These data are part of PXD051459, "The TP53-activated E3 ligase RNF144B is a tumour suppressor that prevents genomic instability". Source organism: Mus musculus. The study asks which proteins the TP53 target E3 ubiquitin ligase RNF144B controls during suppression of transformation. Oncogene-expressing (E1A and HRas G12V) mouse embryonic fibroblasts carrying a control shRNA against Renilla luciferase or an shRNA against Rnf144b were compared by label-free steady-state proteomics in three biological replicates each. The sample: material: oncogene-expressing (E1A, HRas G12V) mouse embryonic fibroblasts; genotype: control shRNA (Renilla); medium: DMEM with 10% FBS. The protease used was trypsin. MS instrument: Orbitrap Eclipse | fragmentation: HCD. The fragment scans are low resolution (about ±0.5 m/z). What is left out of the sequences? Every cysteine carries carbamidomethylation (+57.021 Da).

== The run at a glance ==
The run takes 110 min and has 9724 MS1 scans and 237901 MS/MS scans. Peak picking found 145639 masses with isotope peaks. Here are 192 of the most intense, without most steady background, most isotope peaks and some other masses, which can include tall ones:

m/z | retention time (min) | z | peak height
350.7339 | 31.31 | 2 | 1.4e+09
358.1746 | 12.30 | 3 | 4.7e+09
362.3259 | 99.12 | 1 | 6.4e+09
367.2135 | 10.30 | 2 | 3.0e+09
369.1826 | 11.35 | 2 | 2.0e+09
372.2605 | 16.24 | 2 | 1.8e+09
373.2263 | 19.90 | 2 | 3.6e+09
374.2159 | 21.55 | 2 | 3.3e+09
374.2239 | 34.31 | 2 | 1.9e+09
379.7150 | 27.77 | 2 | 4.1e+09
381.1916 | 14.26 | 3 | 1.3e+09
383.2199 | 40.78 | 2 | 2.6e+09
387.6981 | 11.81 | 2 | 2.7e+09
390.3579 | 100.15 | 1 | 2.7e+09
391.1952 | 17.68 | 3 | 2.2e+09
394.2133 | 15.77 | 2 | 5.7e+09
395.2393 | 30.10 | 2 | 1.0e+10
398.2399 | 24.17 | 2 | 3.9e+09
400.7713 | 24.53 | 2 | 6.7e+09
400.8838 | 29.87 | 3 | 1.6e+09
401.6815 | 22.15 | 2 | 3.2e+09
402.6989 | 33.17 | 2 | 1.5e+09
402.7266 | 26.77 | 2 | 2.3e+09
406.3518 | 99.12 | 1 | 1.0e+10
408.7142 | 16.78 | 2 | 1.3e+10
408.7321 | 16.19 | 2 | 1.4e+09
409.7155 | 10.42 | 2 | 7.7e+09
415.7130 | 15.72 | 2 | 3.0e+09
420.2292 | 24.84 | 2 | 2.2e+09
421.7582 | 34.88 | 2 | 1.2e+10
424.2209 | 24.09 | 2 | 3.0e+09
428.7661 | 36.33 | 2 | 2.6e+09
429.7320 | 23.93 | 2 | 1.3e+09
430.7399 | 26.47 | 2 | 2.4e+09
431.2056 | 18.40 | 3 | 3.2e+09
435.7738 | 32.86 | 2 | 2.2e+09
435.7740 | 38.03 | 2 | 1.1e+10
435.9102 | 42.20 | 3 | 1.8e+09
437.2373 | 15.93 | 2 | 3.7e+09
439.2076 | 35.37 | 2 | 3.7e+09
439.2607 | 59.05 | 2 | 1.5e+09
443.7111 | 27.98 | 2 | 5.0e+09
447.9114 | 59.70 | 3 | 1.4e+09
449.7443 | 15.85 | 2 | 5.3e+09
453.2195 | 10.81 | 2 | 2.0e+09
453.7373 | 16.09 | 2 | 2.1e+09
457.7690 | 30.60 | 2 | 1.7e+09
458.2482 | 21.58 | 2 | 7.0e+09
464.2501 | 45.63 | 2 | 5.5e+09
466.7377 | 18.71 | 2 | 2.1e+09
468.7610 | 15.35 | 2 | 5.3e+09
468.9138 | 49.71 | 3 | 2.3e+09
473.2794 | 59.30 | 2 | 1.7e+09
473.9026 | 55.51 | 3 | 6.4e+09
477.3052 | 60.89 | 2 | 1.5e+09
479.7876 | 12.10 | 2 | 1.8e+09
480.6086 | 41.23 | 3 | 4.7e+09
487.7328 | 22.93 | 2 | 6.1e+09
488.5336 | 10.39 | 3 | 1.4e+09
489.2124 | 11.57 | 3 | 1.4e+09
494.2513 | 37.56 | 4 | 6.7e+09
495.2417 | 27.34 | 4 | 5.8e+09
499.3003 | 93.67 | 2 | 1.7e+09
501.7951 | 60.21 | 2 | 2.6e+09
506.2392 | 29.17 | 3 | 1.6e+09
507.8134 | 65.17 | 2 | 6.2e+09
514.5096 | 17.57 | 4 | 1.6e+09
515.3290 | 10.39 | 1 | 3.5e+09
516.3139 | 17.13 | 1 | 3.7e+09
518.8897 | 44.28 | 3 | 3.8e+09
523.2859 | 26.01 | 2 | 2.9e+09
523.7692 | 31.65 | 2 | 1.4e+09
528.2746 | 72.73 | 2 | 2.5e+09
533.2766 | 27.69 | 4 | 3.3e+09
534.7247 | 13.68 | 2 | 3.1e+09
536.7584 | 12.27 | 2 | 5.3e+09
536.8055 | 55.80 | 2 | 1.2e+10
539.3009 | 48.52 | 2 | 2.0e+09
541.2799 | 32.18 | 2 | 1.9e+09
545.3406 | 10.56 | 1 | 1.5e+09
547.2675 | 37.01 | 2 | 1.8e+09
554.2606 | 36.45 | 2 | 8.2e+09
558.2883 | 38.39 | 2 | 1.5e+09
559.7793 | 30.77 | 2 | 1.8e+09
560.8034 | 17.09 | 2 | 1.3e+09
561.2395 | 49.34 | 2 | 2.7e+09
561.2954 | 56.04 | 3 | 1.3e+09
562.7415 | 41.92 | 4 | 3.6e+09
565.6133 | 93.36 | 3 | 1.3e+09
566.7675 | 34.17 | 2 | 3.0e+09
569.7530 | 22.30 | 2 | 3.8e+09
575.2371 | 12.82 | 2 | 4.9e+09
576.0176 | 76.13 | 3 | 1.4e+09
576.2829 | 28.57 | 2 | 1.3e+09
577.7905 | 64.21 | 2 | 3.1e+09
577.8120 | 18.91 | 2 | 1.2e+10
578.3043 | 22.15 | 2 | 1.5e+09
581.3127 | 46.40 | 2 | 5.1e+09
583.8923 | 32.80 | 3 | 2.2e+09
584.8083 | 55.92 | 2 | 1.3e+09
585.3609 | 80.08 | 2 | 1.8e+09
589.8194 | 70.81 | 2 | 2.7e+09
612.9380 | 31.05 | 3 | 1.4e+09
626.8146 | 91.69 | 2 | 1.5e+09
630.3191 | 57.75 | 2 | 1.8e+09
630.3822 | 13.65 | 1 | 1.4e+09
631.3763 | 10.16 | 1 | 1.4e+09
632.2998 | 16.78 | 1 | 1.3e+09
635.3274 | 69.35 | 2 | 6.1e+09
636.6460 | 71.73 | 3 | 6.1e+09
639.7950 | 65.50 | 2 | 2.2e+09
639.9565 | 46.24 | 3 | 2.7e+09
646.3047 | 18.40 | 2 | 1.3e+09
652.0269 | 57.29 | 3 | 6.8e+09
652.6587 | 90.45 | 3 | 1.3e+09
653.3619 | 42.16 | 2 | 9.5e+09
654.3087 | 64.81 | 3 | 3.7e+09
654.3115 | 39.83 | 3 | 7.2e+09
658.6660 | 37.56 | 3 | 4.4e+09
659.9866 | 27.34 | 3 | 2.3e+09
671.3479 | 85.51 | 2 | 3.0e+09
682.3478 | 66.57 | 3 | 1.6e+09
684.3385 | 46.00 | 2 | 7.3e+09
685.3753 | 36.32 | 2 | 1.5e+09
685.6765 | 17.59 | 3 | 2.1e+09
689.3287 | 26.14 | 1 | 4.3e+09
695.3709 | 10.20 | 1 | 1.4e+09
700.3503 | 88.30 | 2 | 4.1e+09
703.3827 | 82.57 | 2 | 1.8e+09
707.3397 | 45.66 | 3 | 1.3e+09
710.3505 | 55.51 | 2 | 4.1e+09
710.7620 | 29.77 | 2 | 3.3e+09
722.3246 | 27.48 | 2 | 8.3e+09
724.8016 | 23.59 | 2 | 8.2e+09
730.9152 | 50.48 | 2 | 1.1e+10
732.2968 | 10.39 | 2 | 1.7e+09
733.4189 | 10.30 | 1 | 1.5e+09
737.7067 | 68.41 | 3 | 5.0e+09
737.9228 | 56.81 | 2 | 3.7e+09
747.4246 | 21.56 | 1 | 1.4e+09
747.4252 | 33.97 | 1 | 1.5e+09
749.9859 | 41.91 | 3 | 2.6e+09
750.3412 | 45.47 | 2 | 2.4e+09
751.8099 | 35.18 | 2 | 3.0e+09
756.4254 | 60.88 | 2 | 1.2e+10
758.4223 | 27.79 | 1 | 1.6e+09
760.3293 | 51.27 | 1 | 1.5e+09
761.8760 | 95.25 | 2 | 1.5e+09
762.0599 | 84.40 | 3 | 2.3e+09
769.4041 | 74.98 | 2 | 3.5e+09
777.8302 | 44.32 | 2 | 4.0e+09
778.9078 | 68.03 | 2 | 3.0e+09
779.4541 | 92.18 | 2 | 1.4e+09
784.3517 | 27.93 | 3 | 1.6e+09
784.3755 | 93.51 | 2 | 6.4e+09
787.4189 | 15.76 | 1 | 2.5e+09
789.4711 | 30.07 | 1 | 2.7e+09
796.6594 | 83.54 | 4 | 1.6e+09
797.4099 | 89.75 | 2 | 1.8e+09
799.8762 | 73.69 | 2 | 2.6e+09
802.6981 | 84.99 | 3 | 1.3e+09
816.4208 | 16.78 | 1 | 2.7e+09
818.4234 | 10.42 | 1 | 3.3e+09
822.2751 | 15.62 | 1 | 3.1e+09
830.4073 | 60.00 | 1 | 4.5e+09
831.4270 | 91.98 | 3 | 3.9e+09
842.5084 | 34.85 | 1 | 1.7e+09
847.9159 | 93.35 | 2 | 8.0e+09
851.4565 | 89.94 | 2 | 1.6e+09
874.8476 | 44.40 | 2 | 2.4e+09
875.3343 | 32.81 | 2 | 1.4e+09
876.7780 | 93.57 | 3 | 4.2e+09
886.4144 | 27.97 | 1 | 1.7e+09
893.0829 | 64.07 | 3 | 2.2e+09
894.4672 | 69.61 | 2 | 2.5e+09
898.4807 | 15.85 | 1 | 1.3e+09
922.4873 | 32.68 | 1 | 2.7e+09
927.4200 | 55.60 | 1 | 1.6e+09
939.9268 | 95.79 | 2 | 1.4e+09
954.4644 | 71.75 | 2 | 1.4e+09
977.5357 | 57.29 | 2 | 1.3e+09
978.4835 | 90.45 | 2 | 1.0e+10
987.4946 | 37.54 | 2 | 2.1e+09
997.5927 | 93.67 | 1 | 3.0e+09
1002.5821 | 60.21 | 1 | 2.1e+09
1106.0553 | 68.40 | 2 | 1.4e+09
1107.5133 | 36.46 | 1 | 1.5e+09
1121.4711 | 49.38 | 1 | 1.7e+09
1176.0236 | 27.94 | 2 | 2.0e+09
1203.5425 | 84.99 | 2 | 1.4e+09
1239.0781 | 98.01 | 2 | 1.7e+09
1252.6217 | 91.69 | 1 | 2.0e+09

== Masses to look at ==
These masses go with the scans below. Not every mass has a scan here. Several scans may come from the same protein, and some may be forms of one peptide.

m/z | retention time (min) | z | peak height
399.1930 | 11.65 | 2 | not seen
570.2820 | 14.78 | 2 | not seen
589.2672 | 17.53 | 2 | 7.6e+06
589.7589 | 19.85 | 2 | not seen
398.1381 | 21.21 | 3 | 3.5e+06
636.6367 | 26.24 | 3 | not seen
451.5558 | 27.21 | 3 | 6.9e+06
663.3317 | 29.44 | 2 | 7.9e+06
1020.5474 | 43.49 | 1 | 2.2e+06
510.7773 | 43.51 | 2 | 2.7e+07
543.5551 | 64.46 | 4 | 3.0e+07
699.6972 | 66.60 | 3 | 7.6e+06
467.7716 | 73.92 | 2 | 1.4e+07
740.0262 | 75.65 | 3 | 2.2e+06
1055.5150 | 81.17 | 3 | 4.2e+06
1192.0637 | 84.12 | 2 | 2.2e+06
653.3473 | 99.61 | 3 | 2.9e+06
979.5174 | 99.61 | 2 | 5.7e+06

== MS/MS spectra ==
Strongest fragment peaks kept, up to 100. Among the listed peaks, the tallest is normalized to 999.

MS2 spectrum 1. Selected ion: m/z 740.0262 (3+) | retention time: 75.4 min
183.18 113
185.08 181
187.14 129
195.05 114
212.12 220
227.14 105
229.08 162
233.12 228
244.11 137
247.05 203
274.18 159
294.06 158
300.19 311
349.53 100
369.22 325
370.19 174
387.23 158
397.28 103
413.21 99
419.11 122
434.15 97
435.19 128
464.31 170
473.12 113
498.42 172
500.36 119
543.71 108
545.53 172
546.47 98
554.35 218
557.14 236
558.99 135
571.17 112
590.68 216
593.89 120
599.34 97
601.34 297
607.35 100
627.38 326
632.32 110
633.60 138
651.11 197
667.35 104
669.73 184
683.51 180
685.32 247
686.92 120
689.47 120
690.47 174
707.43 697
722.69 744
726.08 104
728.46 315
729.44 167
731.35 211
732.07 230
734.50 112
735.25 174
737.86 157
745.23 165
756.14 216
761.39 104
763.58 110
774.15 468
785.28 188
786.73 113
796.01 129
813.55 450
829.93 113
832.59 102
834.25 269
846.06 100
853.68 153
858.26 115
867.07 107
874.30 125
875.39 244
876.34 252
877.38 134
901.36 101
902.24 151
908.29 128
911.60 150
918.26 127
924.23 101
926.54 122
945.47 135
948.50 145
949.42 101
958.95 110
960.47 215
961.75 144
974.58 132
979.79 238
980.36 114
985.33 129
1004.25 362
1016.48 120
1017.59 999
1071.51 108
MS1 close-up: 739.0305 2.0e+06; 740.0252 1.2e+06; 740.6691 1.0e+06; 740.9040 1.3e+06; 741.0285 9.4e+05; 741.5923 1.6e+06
Match: ALQSGQCAGAALDVFTEEPPR as its M+1 isotope - 0.90; KEASSPSSANPASETLQSPSSR - 0.05
Peaks accounted for (first sequence):
y5: 627.38
y3: 369.22
y6: 728.46
y7: 875.39
b2: 185.08
y4: 498.42
y6 isotope: 729.44
b7 or b15 2+: 745.23
y8: 974.58
b16 2+: 796.01

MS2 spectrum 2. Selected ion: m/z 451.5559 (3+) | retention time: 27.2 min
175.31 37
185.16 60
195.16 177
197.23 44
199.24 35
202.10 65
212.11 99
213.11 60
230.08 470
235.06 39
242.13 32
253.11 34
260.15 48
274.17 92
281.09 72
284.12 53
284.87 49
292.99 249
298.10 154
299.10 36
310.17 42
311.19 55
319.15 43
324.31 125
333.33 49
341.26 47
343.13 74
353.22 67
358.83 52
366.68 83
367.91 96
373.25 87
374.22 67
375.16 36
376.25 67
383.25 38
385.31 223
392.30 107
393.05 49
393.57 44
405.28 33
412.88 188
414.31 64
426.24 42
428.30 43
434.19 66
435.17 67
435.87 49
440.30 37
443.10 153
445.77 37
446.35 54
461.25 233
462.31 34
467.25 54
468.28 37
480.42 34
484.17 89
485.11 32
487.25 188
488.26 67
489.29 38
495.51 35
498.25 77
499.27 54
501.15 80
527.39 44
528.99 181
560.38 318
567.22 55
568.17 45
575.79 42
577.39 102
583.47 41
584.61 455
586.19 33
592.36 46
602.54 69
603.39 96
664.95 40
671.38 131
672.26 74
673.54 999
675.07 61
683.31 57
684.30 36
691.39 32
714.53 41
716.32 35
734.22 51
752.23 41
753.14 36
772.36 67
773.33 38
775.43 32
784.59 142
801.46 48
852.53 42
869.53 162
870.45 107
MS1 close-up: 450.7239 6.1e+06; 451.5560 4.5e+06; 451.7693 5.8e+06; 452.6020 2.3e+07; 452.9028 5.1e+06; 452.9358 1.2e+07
Match: WCHPTSPNVVR - 0.99
Protein: Translation initiation factor eIF2B subunit epsilon (Eif2b5, Q8CHW4)
Peaks accounted for:
y5 2+: 292.99
b6 2+: 385.31
y4: 487.25
y8: 869.53
y6: 671.38
y8 isotope: 870.45
y2: 274.17
b3: 484.17
y3: 373.25
y6 isotope: 672.26
y7: 772.36
y4 isotope: 488.26
a2: 319.15
y7 isotope: 773.33
b3 isotope: 485.11

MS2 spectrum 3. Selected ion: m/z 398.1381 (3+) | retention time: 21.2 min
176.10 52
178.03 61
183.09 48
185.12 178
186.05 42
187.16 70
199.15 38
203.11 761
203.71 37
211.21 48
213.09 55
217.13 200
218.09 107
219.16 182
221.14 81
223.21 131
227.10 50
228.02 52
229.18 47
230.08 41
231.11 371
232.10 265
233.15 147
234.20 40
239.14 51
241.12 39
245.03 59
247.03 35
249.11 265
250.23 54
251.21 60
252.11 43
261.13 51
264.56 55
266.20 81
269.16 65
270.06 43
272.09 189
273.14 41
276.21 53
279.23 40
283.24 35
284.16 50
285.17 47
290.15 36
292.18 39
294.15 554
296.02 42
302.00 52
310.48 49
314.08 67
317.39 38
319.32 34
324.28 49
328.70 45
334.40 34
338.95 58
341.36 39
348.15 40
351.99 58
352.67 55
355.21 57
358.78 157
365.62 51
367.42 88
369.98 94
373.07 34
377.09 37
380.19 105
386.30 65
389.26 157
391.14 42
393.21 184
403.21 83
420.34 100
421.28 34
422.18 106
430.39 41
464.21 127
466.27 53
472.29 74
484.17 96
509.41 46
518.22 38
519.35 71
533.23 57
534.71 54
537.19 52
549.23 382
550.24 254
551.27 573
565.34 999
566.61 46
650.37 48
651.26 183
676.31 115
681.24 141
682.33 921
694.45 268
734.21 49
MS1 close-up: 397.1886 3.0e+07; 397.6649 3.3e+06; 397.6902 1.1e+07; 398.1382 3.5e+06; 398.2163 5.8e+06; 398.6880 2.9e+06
Match: unidentified

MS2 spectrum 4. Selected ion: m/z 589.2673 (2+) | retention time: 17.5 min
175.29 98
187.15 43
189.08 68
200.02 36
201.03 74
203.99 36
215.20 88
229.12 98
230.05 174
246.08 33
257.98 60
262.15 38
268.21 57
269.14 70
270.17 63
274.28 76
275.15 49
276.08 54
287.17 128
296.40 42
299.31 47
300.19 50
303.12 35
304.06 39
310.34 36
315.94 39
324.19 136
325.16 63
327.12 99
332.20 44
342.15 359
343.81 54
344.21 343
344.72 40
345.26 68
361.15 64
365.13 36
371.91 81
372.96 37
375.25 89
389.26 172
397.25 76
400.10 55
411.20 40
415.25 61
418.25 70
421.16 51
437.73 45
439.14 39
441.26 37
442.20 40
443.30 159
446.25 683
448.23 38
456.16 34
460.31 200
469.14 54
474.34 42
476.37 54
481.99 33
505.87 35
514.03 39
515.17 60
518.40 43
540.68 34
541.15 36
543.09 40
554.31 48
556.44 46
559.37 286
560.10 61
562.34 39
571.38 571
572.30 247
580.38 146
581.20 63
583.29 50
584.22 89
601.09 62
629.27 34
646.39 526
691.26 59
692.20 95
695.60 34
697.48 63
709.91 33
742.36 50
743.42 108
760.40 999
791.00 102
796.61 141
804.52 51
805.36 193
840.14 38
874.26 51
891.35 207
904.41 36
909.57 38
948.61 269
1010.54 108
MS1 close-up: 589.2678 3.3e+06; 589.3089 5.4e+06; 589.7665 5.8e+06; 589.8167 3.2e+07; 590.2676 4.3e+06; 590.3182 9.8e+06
Match: GGDGMNSIGGGQK - 0.99
Protein: Procollagen-lysine,2-oxoglutarate 5-dioxygenase 2 (Plod2, Q9R0B9)
Peaks accounted for:
y8: 760.40
y5: 446.25
y7: 646.39
y6: 559.37
y10: 948.61
y9: 891.35
b3: 230.05
y4: 389.26
precursor-H2O 2+: 580.38
b4: 287.17
y8-NH3: 743.42
y8-H2O 2+: 371.91
b5: 418.25
b4-H2O: 269.14
b6-NH3: 515.17
b5-H2O: 400.10
y2: 275.15
y3: 332.20

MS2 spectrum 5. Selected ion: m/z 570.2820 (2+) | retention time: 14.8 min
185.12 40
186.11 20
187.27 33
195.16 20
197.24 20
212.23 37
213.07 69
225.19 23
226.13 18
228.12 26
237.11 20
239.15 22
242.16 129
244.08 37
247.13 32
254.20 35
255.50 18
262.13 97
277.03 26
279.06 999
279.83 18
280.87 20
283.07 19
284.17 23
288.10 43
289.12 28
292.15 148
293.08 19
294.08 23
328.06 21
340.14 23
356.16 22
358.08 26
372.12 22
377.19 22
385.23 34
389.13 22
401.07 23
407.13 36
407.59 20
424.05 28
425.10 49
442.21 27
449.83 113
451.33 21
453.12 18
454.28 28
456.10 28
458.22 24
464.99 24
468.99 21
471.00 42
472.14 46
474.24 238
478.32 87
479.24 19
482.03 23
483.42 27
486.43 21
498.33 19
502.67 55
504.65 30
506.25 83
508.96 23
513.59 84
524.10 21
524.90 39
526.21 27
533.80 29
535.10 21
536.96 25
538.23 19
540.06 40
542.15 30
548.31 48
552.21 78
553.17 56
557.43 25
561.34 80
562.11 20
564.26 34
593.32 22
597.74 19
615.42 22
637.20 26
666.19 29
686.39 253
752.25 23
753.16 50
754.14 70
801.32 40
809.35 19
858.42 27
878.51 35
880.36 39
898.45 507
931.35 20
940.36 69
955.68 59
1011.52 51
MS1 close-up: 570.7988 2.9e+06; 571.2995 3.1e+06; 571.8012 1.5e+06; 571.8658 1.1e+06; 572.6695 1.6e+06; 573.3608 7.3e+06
Match: LKPDPDPDDK - 0.99
Protein: PSME3-interacting protein (Psme3ip1, Q91WE2)
Peaks accounted for:
y8: 898.45
y6: 686.39
y4: 474.24
b2: 242.16
y8 2+: 449.83
y2: 262.13
y9 2+: 513.59
y7: 801.32
y8-H2O: 880.36
b8: 878.51
b4: 454.28
b2-NH3: 225.19
y3: 377.19

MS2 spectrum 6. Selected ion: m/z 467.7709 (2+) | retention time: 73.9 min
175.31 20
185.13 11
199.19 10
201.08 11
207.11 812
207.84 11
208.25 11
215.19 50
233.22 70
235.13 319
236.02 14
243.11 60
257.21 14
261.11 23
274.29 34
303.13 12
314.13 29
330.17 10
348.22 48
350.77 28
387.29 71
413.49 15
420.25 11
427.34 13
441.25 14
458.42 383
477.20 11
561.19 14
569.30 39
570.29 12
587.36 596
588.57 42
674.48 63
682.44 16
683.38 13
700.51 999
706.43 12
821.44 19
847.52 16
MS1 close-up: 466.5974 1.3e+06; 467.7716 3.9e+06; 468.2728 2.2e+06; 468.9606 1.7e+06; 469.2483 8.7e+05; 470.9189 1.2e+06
Match: SFLEALVR - 0.99
Protein: Eukaryotic translation initiation factor 3 subunit J-A (Eif3j1, Q3UGC7) (or a close relative)
Peaks accounted for:
y6: 700.51
a2: 207.11
y5: 587.36
y4: 458.42
b2: 235.13
y3: 387.29
b3: 348.22
y5-H2O: 569.30
y2: 274.29
y6 2+: 350.77
y5-H2O isotope: 570.29

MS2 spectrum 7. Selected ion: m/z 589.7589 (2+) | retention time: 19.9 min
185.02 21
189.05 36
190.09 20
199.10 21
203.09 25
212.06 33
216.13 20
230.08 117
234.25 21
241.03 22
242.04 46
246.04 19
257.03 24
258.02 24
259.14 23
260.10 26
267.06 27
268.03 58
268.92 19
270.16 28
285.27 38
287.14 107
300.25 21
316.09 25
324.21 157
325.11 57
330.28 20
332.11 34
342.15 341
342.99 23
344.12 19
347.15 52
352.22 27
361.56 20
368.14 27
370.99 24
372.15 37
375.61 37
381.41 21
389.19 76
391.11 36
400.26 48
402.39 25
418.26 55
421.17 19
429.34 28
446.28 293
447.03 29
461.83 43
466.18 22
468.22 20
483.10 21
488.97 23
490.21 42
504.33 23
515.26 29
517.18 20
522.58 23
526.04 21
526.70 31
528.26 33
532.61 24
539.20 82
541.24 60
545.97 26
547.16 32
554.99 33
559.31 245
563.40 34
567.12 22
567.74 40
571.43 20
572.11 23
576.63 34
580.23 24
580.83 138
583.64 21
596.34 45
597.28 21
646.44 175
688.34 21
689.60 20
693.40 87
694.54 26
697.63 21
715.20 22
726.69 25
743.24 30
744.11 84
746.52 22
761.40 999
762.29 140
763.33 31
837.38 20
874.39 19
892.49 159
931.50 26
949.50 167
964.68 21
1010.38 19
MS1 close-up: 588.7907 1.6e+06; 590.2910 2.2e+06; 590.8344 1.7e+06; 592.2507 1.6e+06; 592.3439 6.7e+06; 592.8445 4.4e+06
Against scan 4, the neutral mass is about 0.98 Da heavier. Recurring here: that scan's b3, b4, b5, y4, y5, y6 and y7.
Match: GGDGMN[Deamidated]SIGGGQK - 0.99
Protein: Procollagen-lysine,2-oxoglutarate 5-dioxygenase 2 (Plod2, Q9R0B9)
Peaks accounted for:
y8: 761.40
y5: 446.28
y6: 559.31
y7: 646.44
y10: 949.50
y9: 892.49
y8 isotope: 762.29
precursor-H2O 2+: 580.83
b3: 230.08
b4: 287.14
y4: 389.19
b5: 418.26
b5-H2O: 400.26
b3-H2O: 212.06
b6-H2O: 515.26
y10-H2O: 931.50

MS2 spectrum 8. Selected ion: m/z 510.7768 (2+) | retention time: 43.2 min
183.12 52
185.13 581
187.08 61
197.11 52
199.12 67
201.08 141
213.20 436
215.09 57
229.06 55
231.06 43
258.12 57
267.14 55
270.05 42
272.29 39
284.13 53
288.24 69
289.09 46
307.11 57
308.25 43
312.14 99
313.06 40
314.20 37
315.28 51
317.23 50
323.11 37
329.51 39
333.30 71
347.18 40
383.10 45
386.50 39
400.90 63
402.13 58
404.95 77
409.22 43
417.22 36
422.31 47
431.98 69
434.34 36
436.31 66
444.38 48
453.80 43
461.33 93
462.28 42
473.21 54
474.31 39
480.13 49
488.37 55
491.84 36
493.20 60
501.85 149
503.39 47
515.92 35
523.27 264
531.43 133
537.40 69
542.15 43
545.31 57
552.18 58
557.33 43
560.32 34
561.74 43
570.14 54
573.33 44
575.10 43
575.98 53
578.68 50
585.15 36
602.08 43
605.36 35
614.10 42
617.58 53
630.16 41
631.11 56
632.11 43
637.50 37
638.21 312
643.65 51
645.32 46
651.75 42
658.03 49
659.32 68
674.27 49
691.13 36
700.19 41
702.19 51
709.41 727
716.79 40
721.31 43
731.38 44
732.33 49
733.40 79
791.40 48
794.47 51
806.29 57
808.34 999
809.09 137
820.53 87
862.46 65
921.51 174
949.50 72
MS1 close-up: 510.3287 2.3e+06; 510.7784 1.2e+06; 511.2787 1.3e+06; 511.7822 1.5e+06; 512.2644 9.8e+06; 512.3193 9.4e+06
Match: VLVADSFNR - 0.99
Protein: Translation initiation factor eIF2B subunit epsilon (Eif2b5, Q8CHW4)
Peaks accounted for:
y7: 808.34
y6: 709.41
a2: 185.13
b2: 213.20
y5: 638.21
y4: 523.27
y8: 921.51
precursor-H2O 2+: 501.85
b3: 312.14
y8 2+: 461.33
y3: 436.31
b7: 732.33

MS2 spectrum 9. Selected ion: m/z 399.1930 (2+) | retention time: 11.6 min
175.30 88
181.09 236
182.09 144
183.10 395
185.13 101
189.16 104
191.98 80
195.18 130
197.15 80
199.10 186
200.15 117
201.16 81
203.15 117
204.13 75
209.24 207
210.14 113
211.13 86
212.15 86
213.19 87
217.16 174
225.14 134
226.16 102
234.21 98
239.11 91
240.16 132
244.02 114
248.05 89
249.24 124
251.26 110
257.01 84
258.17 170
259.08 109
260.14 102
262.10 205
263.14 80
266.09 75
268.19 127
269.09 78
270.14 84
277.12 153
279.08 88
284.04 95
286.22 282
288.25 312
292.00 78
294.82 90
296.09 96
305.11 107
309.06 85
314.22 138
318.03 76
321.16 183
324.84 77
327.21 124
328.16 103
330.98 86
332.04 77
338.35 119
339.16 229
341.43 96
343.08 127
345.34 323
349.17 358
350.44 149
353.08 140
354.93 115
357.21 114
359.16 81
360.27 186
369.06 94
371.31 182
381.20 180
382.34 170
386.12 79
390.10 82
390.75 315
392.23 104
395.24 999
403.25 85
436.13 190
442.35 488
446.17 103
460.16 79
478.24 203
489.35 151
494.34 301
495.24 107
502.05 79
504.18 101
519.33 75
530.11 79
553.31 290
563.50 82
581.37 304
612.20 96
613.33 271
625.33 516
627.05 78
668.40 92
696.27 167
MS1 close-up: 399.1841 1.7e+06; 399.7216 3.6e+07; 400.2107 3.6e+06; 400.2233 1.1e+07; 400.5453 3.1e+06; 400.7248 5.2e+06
Match: ESSVGYR - 0.99
Protein: Ras and Rab interactor 1 (Rin1, Q921Q7)
Peaks accounted for:
y3: 395.24
y5: 581.37
y4: 494.34
b3-H2O: 286.22
b2-H2O: 199.10
b2: 217.16
y2: 338.35
y4 isotope: 495.24
a2: 189.16
y6: 668.40
y1: 175.30
b4: 403.25
b5: 460.16

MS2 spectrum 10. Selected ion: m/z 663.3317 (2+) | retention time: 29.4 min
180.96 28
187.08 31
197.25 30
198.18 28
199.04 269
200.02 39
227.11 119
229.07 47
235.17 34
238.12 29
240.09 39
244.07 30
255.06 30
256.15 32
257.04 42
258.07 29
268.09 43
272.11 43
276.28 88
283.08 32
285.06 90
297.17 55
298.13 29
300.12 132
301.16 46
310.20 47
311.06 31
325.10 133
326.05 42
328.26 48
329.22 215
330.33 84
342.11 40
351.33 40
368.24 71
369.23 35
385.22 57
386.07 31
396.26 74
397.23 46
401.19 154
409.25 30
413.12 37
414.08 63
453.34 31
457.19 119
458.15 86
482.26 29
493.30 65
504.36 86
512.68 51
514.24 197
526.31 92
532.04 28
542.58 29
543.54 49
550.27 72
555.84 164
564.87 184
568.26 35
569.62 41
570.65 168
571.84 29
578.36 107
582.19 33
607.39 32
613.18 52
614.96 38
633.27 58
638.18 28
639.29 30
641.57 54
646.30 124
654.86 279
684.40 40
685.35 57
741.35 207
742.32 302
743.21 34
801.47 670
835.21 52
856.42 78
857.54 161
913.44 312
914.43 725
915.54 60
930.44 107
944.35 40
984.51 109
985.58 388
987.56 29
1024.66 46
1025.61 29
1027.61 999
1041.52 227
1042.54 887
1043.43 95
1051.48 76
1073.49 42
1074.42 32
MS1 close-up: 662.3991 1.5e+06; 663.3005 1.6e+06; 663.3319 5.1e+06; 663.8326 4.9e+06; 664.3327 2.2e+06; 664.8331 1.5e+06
Match: GNLGAGN[Deamidated]GNLQGPR - 0.85; GNLGAGNGN[Deamidated]LQGPR - 0.15
Protein: Matrin-3 (Matr3, Q8K310)
Peaks accounted for (first sequence):
y9: 913.44
y11: 1041.52
y3: 329.22
y7: 741.35
b4-NH3: 325.10
y4: 457.19
y10: 984.51
b3: 285.06
y8: 856.42
b5-NH3: 396.26
a5: 385.22
y2: 272.11
b3-NH3: 268.09
b4: 342.11
y6: 684.40
b7-NH3: 568.26

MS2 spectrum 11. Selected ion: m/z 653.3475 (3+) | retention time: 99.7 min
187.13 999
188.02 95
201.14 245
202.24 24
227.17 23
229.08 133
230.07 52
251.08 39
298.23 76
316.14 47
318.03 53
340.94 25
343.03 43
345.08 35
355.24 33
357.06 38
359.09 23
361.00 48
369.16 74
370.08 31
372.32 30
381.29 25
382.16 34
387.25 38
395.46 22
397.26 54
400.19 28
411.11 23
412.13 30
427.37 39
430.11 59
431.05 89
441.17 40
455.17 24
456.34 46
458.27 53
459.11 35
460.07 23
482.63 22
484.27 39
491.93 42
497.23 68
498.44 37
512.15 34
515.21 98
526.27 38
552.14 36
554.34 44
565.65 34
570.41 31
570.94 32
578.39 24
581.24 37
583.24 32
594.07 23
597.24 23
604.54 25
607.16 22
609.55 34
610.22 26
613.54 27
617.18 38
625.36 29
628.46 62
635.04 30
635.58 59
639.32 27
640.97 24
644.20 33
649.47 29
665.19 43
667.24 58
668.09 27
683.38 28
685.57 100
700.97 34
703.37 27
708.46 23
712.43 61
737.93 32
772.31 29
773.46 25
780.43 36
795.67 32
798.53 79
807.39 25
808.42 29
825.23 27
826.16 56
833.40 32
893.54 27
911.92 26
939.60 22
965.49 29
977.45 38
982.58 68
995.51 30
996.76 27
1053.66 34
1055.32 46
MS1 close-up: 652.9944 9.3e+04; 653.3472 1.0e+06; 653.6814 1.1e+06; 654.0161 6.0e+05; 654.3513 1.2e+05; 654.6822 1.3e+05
Match: DLSAAGIGLLAAATQSLSMPA - 0.99
Protein: Matrin-3 (Matr3, Q8K310)
Peaks accounted for:
y2: 187.13
a2: 201.14
b2: 229.08
b8: 685.57
b6: 515.21
b9: 798.53
b11: 982.58
b5: 458.27
b3: 316.14
b12: 1053.66

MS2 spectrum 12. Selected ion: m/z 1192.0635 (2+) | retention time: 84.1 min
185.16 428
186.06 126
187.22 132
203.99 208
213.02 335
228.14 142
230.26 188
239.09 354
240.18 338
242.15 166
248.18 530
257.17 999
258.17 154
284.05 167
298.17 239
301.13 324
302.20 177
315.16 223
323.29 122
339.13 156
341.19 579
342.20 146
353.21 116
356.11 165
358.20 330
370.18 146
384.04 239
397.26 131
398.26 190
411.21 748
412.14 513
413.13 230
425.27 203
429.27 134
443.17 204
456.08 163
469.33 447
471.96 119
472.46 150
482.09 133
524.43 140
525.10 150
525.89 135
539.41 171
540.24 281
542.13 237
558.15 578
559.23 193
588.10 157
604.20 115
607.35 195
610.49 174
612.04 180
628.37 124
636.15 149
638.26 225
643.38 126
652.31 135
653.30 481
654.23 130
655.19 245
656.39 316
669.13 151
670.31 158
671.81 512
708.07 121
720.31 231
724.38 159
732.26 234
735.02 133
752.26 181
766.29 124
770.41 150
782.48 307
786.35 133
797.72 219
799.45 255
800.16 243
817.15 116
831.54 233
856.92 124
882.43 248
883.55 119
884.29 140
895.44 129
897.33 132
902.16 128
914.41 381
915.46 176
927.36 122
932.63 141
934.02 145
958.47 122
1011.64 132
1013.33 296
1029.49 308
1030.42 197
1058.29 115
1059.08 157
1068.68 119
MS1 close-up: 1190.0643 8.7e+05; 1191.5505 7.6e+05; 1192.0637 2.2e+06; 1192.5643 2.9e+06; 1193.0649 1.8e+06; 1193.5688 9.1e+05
Match: LVQQWNLQDNDDDQLFYTK - 0.99
Protein: Procollagen-lysine,2-oxoglutarate 5-dioxygenase 2 (Plod2, Q9R0B9)
Peaks accounted for:
y3: 411.21
b3: 341.19
y4: 558.15
y2: 248.18
b4: 469.33
a2: 185.16
y7: 914.41
b2: 213.02
y8: 1029.49
y4-H2O: 540.24
y6: 799.45
b7: 882.43
b5-NH3: 638.26
y8 isotope: 1030.42
y4 isotope: 559.23
b6-NH3: 752.26
y7 isotope: 915.46
b7 isotope: 883.55

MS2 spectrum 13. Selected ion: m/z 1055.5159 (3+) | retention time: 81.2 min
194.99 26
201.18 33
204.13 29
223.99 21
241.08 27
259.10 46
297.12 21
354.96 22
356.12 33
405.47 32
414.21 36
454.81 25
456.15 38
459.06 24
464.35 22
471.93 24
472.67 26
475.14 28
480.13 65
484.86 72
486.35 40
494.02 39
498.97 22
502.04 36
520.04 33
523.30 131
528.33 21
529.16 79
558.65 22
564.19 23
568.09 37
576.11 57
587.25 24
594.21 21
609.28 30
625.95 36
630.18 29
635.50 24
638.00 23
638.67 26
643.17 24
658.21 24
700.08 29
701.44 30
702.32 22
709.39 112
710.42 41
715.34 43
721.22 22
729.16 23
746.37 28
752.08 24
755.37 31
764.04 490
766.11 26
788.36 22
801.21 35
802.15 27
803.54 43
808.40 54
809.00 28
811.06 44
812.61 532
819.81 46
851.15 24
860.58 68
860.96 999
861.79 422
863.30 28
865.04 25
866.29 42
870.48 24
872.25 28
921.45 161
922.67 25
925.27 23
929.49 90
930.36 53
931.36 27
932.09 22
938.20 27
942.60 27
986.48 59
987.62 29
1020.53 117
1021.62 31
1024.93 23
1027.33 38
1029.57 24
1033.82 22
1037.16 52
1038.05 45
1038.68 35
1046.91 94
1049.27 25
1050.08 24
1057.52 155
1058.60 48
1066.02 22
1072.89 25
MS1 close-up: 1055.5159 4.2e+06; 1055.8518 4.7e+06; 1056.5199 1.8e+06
Relative to scan 8, the neutral mass is about 2143.99 Da heavier. The peaks in common include that scan's y4, y6, y7 and y8.
Match: RGGGGSGGGGTQGAEEEPPPPLQAVLVADSFNR - 0.99
Protein: Translation initiation factor eIF2B subunit epsilon (Eif2b5, Q8CHW4)
Peaks accounted for:
y16 2+: 860.96
y15 2+: 812.61
y14 2+: 764.04
y8: 921.45
b14: 1057.52
y4: 523.30
y9: 1020.53
y6: 709.39
b12: 929.49
b13: 986.48
y7: 808.40
b12 isotope: 930.36
b14 isotope: 1058.60
y6 isotope: 710.42
y9 isotope: 1021.62
b13 isotope: 987.62

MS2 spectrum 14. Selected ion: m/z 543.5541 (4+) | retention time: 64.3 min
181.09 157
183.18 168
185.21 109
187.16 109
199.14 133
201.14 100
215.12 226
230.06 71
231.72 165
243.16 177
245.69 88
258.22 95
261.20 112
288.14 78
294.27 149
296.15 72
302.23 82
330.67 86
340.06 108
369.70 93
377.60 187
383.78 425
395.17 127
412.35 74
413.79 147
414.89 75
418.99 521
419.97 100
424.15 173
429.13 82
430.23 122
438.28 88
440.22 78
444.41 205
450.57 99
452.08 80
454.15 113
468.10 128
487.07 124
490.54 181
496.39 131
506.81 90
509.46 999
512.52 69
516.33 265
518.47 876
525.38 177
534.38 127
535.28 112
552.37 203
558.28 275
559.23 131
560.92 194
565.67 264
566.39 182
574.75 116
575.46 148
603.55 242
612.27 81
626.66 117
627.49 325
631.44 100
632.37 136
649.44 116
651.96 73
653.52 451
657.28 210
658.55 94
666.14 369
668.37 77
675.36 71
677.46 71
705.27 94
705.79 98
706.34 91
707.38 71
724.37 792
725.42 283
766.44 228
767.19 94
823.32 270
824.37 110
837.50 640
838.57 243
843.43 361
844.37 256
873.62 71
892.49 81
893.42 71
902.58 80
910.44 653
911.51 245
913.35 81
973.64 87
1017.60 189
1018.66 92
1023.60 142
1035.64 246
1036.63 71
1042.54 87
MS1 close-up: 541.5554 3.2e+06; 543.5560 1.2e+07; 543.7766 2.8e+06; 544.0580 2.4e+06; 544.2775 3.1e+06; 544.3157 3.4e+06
Match: unassigned

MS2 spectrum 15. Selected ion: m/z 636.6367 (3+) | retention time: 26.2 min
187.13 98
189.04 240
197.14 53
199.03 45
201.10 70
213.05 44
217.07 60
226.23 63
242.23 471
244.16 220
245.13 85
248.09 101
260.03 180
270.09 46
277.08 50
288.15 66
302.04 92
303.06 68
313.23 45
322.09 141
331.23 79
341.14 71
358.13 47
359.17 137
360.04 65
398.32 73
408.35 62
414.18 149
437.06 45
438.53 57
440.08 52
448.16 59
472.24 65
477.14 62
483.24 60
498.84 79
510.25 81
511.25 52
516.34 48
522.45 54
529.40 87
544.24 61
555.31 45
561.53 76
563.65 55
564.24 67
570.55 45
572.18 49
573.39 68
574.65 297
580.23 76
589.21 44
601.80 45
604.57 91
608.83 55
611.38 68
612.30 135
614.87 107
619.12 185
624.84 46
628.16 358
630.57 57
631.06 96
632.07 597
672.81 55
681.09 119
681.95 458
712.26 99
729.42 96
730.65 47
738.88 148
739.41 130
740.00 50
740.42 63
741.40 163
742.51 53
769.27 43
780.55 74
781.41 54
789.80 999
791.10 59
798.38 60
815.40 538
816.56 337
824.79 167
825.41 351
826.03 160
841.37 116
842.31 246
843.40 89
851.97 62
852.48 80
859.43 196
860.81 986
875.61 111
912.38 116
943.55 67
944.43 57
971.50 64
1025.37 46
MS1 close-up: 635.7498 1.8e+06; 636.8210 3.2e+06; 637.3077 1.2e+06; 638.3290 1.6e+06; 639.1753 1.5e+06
Match: STAATDVN[Deamidated]GFKPSGSENPK - 0.90; STAATDVNGFKPSGSEN[Deamidated]PK - 0.05
Protein: OTU domain-containing protein 4 (Otud4, B2RRE7)
Peaks accounted for (first sequence):
y15 2+: 789.80
y17 2+: 860.81
y12 2+: 632.07
y8: 815.40
y8 isotope: 816.56
b2: 189.04
y2: 244.16
b3: 260.03
b5-H2O: 414.18
y14 2+: 738.88
b4: 331.23
y3-NH3: 341.14
y9: 943.55
y9 2+: 472.24
b10 2+: 483.24
y8-NH3: 798.38
y3: 358.13

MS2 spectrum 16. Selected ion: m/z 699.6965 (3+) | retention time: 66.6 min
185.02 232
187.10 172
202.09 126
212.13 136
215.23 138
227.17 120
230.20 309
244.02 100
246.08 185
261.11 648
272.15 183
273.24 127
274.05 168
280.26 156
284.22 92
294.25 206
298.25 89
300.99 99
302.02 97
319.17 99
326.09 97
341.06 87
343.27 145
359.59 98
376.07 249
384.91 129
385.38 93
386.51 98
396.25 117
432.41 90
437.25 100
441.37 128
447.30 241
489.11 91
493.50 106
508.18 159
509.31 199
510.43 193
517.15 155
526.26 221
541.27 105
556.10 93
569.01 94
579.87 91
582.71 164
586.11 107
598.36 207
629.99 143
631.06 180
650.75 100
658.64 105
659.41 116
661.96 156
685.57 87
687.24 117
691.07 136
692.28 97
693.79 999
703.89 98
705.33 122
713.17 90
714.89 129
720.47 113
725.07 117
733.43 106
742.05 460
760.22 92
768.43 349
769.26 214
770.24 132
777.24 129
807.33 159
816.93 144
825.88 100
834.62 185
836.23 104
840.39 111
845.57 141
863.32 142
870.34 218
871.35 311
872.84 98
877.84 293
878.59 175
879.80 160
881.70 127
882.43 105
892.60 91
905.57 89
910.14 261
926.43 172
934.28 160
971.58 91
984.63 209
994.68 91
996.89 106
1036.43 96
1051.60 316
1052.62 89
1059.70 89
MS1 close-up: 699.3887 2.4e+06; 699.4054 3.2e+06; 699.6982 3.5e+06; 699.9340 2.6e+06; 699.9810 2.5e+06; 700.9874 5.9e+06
Match: QTISNACGTIGLIHAIAN[Deamidated]NK - 0.95
Protein: Ubiquitin carboxyl-terminal hydrolase isozyme L3 (Uchl3, Q9JKB1)
Peaks accounted for:
precursor-H2O 3+: 693.79
y2: 261.11
y14 2+: 742.05
y7: 768.43
y10: 1051.60
b2: 230.20
y3: 376.07
y4: 447.30
y10 2+ or b5-H2O: 526.26
y7 isotope: 769.26
y16 2+: 834.62
y13 2+: 661.96
b3: 343.27
b2-H2O: 212.13
a2: 202.09
y9: 994.68
y10 isotope: 1052.62

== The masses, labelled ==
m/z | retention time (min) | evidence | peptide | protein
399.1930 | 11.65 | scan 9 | ESSVGYR | Rin1
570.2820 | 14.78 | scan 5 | LKPDPDPDDK | Psme3ip1
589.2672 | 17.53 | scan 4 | GGDGMNSIGGGQK | Plod2
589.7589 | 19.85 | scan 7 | GGDGMN[Deamidated]SIGGGQK | Plod2
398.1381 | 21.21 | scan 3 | unknown | -
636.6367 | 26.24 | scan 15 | STAATDVN[Deamidated]GFKPSGSENPK (site uncertain) | Otud4
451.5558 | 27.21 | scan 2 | WCHPTSPNVVR | Eif2b5
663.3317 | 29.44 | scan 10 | GNLGAGN[Deamidated]GNLQGPR (site uncertain) | Matr3
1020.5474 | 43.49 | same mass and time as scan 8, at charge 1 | VLVADSFNR | Eif2b5
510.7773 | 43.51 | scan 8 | VLVADSFNR | Eif2b5
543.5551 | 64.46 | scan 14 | unknown | -
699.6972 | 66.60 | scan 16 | QTISNACGTIGLIHAIAN[Deamidated]NK | Uchl3
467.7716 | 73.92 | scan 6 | SFLEALVR | Eif3j1 (or a close relative)
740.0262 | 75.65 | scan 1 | ALQSGQCAGAALDVFTEEPPR as its M+1 isotope | -
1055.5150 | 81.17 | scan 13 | RGGGGSGGGGTQGAEEEPPPPLQAVLVADSFNR | Eif2b5
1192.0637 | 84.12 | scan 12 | LVQQWNLQDNDDDQLFYTK | Plod2
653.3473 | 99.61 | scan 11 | DLSAAGIGLLAAATQSLSMPA | Matr3
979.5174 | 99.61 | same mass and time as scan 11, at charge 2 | DLSAAGIGLLAAATQSLSMPA | Matr3

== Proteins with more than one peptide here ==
- Scans 2, 8 and 13: 3 peptides of Translation initiation factor eIF2B subunit epsilon (Eif2b5, Q8CHW4). These scans cover residues 18-50 and 107-117 of its 717 residues.
- Scans 4, 7 and 12: 2 peptides of Procollagen-lysine,2-oxoglutarate 5-dioxygenase 2 (Plod2, Q9R0B9). These scans cover residues 77-89 and 179-197 of its 737 residues.
- Scans 10 and 11: 2 peptides of Matrin-3 (Matr3, Q8K310). These scans cover residues 20-40 and 374-387 of its 846 residues.